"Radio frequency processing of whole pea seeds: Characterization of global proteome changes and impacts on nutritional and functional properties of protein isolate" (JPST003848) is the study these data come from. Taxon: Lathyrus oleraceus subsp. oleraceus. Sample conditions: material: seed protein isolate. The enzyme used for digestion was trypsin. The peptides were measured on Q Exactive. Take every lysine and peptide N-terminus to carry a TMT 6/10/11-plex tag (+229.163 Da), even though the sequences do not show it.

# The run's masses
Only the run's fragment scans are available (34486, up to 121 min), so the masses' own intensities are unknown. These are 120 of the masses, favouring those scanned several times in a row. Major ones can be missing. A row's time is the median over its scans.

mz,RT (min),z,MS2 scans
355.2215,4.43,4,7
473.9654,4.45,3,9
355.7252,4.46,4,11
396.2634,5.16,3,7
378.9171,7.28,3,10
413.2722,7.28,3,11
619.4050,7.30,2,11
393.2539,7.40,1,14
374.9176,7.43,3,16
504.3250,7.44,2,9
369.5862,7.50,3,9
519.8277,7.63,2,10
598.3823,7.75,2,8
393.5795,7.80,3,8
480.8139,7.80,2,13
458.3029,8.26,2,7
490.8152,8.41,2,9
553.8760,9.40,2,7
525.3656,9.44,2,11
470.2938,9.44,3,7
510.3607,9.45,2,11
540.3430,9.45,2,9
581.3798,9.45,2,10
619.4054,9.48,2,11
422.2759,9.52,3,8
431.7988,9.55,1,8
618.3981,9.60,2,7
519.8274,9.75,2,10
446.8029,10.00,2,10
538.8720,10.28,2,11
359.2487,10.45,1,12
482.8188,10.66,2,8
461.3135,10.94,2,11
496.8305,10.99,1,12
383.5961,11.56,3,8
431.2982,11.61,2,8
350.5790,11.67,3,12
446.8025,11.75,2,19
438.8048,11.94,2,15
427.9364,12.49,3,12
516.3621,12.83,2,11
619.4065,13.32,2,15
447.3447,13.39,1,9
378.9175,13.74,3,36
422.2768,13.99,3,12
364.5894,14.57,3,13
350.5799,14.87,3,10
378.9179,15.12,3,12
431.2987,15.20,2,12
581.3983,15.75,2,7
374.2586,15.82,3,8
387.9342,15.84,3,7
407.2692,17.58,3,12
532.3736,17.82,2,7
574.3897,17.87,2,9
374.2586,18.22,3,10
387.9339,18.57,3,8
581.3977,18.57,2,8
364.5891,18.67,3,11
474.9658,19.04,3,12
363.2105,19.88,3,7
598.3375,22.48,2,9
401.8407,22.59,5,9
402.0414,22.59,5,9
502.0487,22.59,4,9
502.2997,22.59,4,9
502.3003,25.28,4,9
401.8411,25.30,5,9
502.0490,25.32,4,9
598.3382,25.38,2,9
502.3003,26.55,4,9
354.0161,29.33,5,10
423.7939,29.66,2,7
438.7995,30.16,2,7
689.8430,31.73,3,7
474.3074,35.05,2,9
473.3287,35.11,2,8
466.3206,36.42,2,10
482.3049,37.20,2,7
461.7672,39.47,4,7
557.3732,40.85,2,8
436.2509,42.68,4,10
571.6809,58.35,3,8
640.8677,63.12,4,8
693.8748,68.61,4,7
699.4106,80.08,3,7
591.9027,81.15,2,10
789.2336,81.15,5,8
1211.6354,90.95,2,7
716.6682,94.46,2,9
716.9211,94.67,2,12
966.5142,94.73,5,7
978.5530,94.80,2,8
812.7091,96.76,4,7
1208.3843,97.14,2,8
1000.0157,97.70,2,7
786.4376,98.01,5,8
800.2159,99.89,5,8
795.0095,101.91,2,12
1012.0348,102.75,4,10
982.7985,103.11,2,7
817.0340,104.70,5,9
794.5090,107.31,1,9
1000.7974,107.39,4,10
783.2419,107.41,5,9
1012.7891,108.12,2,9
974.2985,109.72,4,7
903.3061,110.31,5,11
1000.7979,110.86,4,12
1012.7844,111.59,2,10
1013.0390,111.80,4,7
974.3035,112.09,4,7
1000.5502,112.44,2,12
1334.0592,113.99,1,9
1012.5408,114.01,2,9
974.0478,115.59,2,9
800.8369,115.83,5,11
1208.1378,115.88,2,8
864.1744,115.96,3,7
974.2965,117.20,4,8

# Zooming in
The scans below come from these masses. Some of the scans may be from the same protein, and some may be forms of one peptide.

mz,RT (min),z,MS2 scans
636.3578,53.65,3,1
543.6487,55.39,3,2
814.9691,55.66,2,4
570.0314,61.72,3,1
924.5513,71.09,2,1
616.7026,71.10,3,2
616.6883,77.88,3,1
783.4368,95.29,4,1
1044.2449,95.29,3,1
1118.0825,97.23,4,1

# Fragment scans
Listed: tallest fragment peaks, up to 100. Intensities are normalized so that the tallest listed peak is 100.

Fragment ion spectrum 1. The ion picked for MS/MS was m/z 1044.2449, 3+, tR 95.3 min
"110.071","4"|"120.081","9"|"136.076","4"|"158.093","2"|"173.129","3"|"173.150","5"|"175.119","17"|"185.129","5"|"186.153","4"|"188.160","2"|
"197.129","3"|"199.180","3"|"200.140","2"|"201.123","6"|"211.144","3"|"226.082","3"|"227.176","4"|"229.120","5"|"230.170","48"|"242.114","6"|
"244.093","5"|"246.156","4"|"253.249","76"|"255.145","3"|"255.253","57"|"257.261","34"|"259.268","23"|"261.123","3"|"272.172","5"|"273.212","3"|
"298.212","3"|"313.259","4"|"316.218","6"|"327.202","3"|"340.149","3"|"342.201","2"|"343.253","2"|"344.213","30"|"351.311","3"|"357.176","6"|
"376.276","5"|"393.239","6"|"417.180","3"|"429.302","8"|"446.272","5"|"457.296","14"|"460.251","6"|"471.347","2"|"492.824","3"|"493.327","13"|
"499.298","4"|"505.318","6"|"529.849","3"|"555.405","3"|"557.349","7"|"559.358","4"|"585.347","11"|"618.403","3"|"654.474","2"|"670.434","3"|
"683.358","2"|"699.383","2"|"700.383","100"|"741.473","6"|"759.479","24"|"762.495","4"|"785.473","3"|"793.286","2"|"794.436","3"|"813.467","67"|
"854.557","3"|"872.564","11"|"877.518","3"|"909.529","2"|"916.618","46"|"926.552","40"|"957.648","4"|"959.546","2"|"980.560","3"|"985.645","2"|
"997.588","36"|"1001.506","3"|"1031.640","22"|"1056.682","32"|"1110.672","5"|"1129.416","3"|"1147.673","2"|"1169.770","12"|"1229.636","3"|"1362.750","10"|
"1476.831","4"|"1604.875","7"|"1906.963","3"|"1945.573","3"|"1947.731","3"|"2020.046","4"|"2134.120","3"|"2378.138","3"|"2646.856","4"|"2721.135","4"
Best match: NLQDIIAILGMDELSEDDKLTVAR, almost certain, 99%
Source protein: ATP synthase subunit beta (KIW84_065960, A0A9D4WEE2)
Identified fragments: 158.093: y1-NH3 | 173.129: LS-CO internal | 175.119: y1 | 185.129: IA internal | 199.180: II-CO internal | 201.123: LS internal | 227.176: II internal | 229.120: DI internal | 230.170: cleaved tag | 244.093: QD internal | 246.156: y2 | 298.212: IIA internal | 316.218: a1 | 342.201: DII internal | 344.213: b1 | 357.176: LQD internal | 417.180: LGMD internal | 429.302: a2 | 446.272: y4 | 457.296: b2 | 471.347: KL internal | 559.358: y5 | 683.358: b4-NH3 | 700.383: b4 | 785.473: a5 | 813.467: b5 | 909.529: b6-NH3 | 916.618: y6 | 926.552: b6 | 980.560: b7-NH3 | 997.588: b7 | 1031.640: y7 | 1110.672: b8 | 1362.750: y10 | 1604.875: y12 | 2134.120: y17

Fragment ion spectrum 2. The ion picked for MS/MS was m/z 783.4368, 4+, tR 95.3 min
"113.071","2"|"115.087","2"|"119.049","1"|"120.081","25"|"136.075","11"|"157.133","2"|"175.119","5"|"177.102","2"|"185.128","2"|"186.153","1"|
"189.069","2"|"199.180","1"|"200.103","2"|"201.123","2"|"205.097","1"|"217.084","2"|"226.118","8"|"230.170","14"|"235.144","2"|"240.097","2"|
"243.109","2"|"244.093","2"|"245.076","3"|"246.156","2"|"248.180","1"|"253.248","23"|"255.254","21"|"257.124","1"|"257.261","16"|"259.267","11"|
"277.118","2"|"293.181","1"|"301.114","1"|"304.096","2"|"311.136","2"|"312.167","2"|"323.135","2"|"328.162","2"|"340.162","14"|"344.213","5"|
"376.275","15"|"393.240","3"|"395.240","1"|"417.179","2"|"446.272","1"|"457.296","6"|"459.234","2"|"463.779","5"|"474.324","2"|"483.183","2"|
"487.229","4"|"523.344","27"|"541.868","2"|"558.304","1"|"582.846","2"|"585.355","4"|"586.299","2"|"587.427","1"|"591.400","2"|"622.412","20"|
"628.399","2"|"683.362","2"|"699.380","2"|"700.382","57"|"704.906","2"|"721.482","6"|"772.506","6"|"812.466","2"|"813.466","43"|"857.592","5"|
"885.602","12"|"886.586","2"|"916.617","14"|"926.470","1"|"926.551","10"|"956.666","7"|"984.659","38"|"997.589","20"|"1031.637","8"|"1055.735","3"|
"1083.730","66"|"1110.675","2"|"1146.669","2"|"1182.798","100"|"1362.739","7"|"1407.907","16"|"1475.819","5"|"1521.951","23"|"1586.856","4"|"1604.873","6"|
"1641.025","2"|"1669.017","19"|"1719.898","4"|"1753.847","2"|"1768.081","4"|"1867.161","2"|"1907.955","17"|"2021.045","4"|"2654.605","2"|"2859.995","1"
The same neutral mass as scan 1, at another charge and at about the same time. Shared peaks include scan 1's b8, y1, y2, y4, y6, y7, y10 and y12.
Best match: NLQDIIAILGMDELSEDDKLTVAR, almost certain, 99%
Source protein: ATP synthase subunit beta (KIW84_065960, A0A9D4WEE2)
Identified fragments: 175.119: y1 | 230.170: cleaved tag | 246.156: y2 | 304.096: GMD internal | 344.213: b1 | 417.179: LGMD internal | 446.272: y4 | 457.296: b2 | 585.355: b3 | 683.362: b4-NH3 | 700.382: b4 | 813.466: b5 | 916.617: y6 | 926.551: b6 | 997.589: b7 | 1031.637: y7 | 1110.675: b8 | 1146.669: y8 | 1362.739: y10 | 1475.819: y11 | 1586.856: y12-H2O | 1604.873: y12 | 1719.898: y13 | 1907.955: y15 | 2021.045: y16

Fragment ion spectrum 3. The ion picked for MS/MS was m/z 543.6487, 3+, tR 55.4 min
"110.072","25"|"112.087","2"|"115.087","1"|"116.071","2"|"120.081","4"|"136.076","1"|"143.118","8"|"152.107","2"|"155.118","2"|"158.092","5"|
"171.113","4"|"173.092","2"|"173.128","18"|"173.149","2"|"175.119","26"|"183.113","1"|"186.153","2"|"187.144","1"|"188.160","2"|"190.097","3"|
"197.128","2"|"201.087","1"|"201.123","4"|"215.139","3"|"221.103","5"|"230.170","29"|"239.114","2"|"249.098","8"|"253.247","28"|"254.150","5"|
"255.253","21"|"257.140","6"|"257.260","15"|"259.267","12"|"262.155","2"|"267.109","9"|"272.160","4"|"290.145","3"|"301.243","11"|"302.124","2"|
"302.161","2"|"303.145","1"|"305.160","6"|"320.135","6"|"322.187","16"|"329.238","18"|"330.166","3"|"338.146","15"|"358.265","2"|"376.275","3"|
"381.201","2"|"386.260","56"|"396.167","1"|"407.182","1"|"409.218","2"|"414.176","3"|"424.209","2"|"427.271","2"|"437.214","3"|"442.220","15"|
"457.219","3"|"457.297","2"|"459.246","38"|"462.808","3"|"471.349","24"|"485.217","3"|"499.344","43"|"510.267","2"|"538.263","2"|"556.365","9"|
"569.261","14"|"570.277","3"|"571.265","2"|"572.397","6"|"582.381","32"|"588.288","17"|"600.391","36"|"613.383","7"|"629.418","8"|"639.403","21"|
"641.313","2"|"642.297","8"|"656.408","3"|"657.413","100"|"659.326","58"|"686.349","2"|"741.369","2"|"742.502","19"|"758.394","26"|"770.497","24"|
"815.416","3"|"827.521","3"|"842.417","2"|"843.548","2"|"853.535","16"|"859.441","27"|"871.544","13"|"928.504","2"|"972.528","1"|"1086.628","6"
Best match: VGLTGLTVAEHFR, almost certain, 99%
Source protein: ATP synthase subunit beta (KIW84_065960, A0A9D4WEE2)
Identified fragments: 110.072: immonium H | 112.087: immonium R-NH3 | 120.081: immonium F | 143.118: GL-CO internal | 158.092: y1-NH3 | 171.113: GL internal | 173.092: AE-CO internal | 173.128: TV-CO internal | 175.119: y1 | 183.113: TV-H2O internal | 187.144: LT-CO internal | 197.128: LT-H2O internal | 201.087: AE internal | 201.123: TV internal | 215.139: LT internal | 230.170: cleaved tag | 239.114: EH-CO internal | 249.098: EH-H2O internal | 254.150: GLT-H2O internal | 267.109: EH internal | 272.160: GLT internal | 301.243: a1 | 305.160: y2-NH3 | 320.135: AEH-H2O internal | 322.187: y2 | 329.238: b1 | 330.166: y5²⁺ | 338.146: AEH internal | 358.265: a2 | 386.260: b2 | 396.167: EHF-H2O internal | 414.176: EHF internal | 437.214: VAEH internal | 442.220: y3-NH3 | 459.246: y3 | 471.349: a3 | 485.217: AEHF internal | 499.344: b3 | 570.277: y4-H2O | 571.265: y4-NH3 | 572.397: a4 | 582.381: b4-H2O | 588.288: y4 | 600.391: b4 | 629.418: a5 | 639.403: b5-H2O | 641.313: y5-H2O | 642.297: y5-NH3 | 657.413: b5 | 659.326: y5 | 741.369: y6-NH3 | 742.502: a6 | 758.394: y6 | 770.497: b6 | 842.417: y7-NH3 | 843.548: a7 | 853.535: b7-H2O | 859.441: y7 | 871.544: b7 | 972.528: y8

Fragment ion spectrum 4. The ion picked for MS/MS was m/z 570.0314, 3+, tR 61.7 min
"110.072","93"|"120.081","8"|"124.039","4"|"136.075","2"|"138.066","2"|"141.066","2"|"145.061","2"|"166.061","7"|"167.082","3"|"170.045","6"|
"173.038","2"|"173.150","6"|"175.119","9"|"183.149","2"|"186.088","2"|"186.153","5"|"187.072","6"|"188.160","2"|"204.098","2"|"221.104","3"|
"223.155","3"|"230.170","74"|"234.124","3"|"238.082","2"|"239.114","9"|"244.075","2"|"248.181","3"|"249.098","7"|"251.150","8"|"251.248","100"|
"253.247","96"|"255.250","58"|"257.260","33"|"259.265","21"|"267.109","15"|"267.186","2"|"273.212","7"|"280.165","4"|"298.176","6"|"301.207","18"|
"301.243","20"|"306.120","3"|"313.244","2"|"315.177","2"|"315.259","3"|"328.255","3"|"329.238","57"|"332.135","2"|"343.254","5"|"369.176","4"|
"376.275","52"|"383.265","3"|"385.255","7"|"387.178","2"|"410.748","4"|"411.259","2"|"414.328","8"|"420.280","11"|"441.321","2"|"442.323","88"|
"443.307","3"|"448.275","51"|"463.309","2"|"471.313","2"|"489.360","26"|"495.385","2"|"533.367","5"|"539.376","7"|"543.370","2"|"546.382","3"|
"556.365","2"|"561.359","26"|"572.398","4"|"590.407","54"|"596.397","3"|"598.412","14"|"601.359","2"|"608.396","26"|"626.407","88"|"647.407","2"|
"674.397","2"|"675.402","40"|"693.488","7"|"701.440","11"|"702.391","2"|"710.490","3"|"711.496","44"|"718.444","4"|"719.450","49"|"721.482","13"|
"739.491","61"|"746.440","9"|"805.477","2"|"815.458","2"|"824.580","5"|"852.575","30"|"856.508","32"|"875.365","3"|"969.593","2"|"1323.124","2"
Best match: VLPSIIHETLK, almost certain, 99%
Source protein: Prohibitin (KIW84_073807, A0A9D4VPM9)
Identified fragments: 110.072: immonium H | 223.155: IH-CO internal | 230.170: cleaved tag | 239.114: HE-CO internal | 249.098: HE-H2O internal | 251.150: IH internal | 267.109: HE internal | 280.165: LPS-H2O internal | 298.176: LPS internal | 301.243: a1 | 329.238: b1 | 376.275: y1 | 411.259: LPSI internal | 414.328: a2 | 442.323: b2 | 489.360: y2 | 539.376: b3 | 572.398: y3-H2O | 590.407: y3 | 598.412: a4 | 601.359: b9-H2O²⁺ | 608.396: b4-H2O | 626.407: b4 | 701.440: y4-H2O | 711.496: a5 | 719.450: y4 | 721.482: b5-H2O | 739.491: b5 | 824.580: a6 | 852.575: b6 | 856.508: y5 | 969.593: y6

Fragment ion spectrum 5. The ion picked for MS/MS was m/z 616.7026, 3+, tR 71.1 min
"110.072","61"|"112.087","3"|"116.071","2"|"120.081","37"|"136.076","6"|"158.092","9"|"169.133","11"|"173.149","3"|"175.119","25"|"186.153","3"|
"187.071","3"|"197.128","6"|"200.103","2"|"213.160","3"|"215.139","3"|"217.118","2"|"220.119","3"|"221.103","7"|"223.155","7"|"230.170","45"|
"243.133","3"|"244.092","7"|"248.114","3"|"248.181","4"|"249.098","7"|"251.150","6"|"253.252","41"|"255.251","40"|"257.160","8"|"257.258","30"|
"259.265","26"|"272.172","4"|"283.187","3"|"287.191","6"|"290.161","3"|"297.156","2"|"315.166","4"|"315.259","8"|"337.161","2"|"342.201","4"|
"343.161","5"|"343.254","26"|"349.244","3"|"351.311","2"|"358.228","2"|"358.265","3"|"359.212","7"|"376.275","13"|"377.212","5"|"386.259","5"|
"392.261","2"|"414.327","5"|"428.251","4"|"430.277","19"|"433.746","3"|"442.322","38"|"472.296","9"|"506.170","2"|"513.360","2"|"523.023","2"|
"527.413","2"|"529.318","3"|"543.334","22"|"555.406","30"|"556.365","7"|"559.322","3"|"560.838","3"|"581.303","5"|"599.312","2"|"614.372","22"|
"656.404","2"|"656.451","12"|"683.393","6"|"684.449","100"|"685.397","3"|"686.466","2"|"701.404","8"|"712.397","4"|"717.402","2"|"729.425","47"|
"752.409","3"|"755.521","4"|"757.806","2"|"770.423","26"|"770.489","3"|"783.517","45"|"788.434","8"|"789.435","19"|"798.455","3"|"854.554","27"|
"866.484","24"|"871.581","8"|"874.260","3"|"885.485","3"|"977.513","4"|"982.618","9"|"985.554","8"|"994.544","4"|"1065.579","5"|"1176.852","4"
Best match: LVLEVAQHLGEGVVR, almost certain, 99%
Source protein: ATP synthase subunit beta (KIW84_065960, A0A9D4WEE2)
Identified fragments: 110.072: immonium H | 112.087: immonium R-NH3 | 158.092: y1-NH3 | 175.119: y1 | 187.071: GE internal | 200.103: AQ internal | 213.160: VL internal | 215.139: LE-CO internal | 223.155: HL-CO internal | 230.170: cleaved tag | 243.133: LE internal | 244.092: GEG internal | 251.150: HL internal | 257.160: y2-NH3 | 315.259: a1 | 337.161: AQH internal | 342.201: VLE internal | 343.161: GEGV internal | 343.254: b1 | 414.327: a2 | 430.277: y4 | 433.746: y8²⁺ | 442.322: b2 | 527.413: a3 | 555.406: b3 | 559.322: y5 | 599.312: y6-NH3 | 656.451: a4 | 684.449: b4 | 701.404: b11-NH3²⁺ | 712.397: y7-NH3 | 729.425: y7 | 755.521: a5 | 783.517: b5 | 854.554: b6 | 866.484: y8 | 977.513: y9-NH3 | 982.618: b7 | 994.544: y9 | 1065.579: y10

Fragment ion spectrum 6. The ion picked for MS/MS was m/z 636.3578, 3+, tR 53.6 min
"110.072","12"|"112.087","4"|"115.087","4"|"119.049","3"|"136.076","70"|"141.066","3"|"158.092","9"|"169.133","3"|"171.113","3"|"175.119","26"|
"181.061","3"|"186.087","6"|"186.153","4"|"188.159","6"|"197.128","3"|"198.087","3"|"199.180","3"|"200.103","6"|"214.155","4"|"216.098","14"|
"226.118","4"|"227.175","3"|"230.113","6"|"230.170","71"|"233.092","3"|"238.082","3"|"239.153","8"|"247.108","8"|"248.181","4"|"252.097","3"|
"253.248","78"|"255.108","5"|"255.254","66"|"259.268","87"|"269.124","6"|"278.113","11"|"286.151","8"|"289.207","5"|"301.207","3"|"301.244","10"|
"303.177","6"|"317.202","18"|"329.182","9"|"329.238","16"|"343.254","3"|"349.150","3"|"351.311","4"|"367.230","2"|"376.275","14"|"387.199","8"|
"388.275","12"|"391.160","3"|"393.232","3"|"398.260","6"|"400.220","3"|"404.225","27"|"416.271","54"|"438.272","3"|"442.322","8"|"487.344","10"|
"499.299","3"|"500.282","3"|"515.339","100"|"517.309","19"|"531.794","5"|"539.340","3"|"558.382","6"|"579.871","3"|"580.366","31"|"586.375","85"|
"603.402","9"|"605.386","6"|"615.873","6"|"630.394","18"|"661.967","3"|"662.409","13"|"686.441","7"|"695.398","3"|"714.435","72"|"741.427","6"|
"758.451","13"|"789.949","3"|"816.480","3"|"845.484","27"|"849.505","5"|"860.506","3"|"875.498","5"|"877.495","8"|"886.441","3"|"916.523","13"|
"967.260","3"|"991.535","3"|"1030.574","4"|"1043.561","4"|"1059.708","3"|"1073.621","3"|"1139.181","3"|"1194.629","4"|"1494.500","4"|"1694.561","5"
Best match: SVVAQYNASQLITQR, almost certain, 99%
Source protein: Prohibitin (KIW84_073807, A0A9D4VPM9)
Identified fragments: 112.087: immonium R-NH3 | 136.076: immonium Y | 158.092: y1-NH3 | 171.113: VA internal | 175.119: y1 | 186.087: NA internal | 198.087: SQ-H2O internal | 199.180: LI-CO internal | 200.103: AQ internal | 216.098: SQ internal | 227.175: LI internal | 230.113: TQ internal | 230.170: cleaved tag | 278.113: YN internal | 286.151: y2-NH3 | 289.207: a1 | 303.177: y2 | 317.202: b1 | 329.182: SQL internal | 349.150: YNA internal | 387.199: y3-NH3 | 388.275: a2 | 398.260: b2-H2O | 400.220: ASQL internal | 404.225: y3 | 416.271: b2 | 487.344: a3 | 499.299: y4-H2O | 500.282: y4-NH3 | 515.339: b3 | 517.309: y4 | 558.382: a4 | 586.375: b4 | 630.394: y5 | 686.441: a5 | 714.435: b5 | 741.427: y6-NH3 | 758.451: y6 | 845.484: y7 | 849.505: a6 | 877.495: b6 | 916.523: y8 | 991.535: b7
Likely co-fragmented peptide: VLYGPTPVRDGFK (3+, m/z 636.38): 376.275: y1 | 442.322: b2 | 580.366: y3 | 605.386: b3 | 662.409: b4 | 860.506: b6

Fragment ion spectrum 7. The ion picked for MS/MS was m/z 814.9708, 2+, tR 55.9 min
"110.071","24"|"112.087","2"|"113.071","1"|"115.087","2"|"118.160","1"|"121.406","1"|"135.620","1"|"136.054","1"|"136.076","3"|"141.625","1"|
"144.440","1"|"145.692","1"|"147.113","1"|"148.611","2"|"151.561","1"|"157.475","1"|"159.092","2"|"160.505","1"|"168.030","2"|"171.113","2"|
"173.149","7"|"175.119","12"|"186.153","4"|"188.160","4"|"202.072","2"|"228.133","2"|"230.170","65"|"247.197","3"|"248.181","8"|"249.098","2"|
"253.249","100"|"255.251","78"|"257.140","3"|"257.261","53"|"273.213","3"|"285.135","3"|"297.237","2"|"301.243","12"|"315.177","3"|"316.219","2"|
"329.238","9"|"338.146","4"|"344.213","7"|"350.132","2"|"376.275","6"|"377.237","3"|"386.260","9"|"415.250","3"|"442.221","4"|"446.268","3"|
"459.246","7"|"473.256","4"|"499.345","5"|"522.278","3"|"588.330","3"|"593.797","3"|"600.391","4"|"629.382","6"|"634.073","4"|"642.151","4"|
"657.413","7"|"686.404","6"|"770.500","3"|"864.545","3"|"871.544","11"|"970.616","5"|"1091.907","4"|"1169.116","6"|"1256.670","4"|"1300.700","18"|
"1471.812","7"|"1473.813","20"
The same neutral mass as scan 3, in a different charge state and at about the same time. Recurring here: scan 3's b2, b3, b4, b5, b6, b7, y1 and y3.
Best match: VGLTGLTVAEHFR, almost certain, 99%
Source protein: ATP synthase subunit beta (KIW84_065960, A0A9D4WEE2)
Identified fragments: 110.071: immonium H | 112.087: immonium R-NH3 | 175.119: y1 | 230.170: cleaved tag | 301.243: a1 | 329.238: b1 | 338.146: AEH internal | 386.260: b2 | 442.221: y3-NH3 | 459.246: y3 | 499.345: b3 | 600.391: b4 | 657.413: b5 | 770.500: b6 | 871.544: b7 | 970.616: b8 | 1300.700: y12

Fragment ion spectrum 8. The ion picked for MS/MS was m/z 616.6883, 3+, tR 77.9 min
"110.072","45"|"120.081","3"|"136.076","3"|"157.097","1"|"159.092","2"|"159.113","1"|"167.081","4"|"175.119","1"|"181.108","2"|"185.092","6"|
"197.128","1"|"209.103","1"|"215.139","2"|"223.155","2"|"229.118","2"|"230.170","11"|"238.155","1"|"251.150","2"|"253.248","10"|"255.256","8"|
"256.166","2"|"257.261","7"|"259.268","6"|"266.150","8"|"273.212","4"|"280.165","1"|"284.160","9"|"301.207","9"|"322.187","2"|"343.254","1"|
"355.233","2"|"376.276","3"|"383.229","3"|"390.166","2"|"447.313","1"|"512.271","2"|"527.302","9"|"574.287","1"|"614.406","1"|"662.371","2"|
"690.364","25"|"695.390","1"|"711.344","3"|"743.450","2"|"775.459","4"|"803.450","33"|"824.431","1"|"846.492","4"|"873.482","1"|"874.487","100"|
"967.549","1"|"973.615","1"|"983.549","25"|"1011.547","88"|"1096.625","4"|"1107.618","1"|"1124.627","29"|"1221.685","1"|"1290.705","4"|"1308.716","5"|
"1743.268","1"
Best match: unknown

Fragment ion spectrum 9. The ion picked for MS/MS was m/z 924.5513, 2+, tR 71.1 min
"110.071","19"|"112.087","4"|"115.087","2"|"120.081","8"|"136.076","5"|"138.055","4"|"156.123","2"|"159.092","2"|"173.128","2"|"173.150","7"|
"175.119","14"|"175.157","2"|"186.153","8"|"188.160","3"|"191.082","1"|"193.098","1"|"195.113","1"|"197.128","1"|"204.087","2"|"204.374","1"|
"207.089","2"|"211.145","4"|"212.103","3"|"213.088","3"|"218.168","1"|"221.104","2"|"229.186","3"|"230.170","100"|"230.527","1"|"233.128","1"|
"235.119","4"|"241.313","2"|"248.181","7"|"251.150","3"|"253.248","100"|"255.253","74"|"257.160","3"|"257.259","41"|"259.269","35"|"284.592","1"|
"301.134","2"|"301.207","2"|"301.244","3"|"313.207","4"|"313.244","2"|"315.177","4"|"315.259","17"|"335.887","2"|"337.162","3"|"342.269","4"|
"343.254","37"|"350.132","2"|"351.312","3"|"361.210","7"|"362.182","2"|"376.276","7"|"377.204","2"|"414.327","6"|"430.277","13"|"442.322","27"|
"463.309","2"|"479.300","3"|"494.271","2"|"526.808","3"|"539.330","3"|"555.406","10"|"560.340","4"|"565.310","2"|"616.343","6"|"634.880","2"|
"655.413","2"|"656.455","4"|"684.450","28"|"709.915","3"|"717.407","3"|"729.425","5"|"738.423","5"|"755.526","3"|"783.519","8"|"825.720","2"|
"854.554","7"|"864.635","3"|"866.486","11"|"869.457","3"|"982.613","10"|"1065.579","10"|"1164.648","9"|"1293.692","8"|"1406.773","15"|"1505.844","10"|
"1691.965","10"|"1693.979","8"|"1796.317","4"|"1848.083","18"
Same neutral mass as scan 5, in a different charge state and at about the same time. Shared peaks include that scan's b5, b6, b7, y1, y4, y7, y8 and y10.
Best match: LVLEVAQHLGEGVVR, almost certain, 99%
Source protein: ATP synthase subunit beta (KIW84_065960, A0A9D4WEE2)
Identified fragments: 110.071: immonium H | 112.087: immonium R-NH3 | 175.119: y1 | 230.170: cleaved tag | 257.160: y2-NH3 | 315.259: a1 | 337.162: AQH internal | 343.254: b1 | 414.327: a2 | 430.277: y4 | 442.322: b2 | 555.406: b3 | 560.340: b8²⁺ | 616.343: y6 | 656.455: a4 | 684.450: b4 | 709.915: b11²⁺ | 729.425: y7 | 738.423: b12²⁺ | 755.526: a5 | 783.519: b5 | 854.554: b6 | 866.486: y8 | 982.613: b7 | 1065.579: y10 | 1164.648: y11 | 1293.692: y12 | 1406.773: y13 | 1505.844: y14 | 1848.083: precursor

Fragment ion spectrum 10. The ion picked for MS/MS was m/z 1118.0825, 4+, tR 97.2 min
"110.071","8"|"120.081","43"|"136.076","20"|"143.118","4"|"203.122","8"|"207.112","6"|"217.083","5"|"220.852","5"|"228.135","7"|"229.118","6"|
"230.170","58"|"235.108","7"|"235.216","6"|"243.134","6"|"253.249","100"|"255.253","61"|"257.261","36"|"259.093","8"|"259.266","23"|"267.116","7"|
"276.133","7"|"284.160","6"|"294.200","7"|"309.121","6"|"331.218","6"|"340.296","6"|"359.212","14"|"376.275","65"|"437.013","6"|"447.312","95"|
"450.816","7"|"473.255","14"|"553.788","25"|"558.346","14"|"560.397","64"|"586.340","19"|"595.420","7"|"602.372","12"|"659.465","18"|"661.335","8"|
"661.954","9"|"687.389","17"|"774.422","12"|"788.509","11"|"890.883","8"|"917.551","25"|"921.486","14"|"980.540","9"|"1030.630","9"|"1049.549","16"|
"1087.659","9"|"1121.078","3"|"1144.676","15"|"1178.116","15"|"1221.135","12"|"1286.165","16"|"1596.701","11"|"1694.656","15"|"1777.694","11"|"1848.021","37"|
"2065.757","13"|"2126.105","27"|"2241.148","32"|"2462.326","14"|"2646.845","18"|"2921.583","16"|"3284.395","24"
Best match: ENITSFQGVLDGKYDDLSEQSFYMVGGIEEVIAK, almost certain, 99%
Source protein: ATP synthase subunit beta (KIW84_065960, A0A9D4WEE2)
Identified fragments: 120.081: immonium F | 136.076: immonium Y | 207.112: SF-CO internal | 217.083: SE internal | 228.135: NI internal | 229.118: LD internal | 230.170: cleaved tag | 235.108: SF internal | 243.134: IE internal | 259.093: EE internal | 276.133: FQ internal | 331.218: a1 | 359.212: b1 | 376.275: y1 | 447.312: y2 | 473.255: b2 | 558.346: a3 | 560.397: y3 | 586.340: b3 | 659.465: y4 | 687.389: b4 | 774.422: b5 | 788.509: y5 | 917.551: y6 | 921.486: b6 | 1030.630: y7 | 1049.549: b7 | 1087.659: y8 | 1121.078: b16²⁺ | 1144.676: y9 | 1221.135: b18²⁺ | 1848.021: b13 | 2126.105: b15 | 2241.148: b16

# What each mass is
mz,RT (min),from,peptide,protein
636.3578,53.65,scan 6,SVVAQYNASQLITQR,Prohibitin (A0A9D4VPM9)
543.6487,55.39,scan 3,VGLTGLTVAEHFR,ATP synthase subunit beta (A0A9D4WEE2)
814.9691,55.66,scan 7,VGLTGLTVAEHFR,ATP synthase subunit beta (A0A9D4WEE2)
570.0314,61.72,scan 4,VLPSIIHETLK,Prohibitin (A0A9D4VPM9)
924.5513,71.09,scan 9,LVLEVAQHLGEGVVR,ATP synthase subunit beta (A0A9D4WEE2)
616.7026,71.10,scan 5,LVLEVAQHLGEGVVR,ATP synthase subunit beta (A0A9D4WEE2)
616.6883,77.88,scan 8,unknown,-
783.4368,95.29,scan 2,NLQDIIAILGMDELSEDDKLTVAR,ATP synthase subunit beta (A0A9D4WEE2)
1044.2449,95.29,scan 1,NLQDIIAILGMDELSEDDKLTVAR,ATP synthase subunit beta (A0A9D4WEE2)
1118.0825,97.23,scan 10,ENITSFQGVLDGKYDDLSEQSFYMVGGIEEVIAK,ATP synthase subunit beta (A0A9D4WEE2)

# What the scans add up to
- Scans 1, 2, 3, 5, 7, 9 and 10: 4 peptides of ATP synthase subunit beta (KIW84_065960, A0A9D4WEE2). These scans cover residues 134-148, 323-335, 474-497 and 527-560 of its 573 residues.
- Scans 4 and 6: 2 peptides of Prohibitin (KIW84_073807, A0A9D4VPM9). These scans cover residues 128-153 of its 289 residues.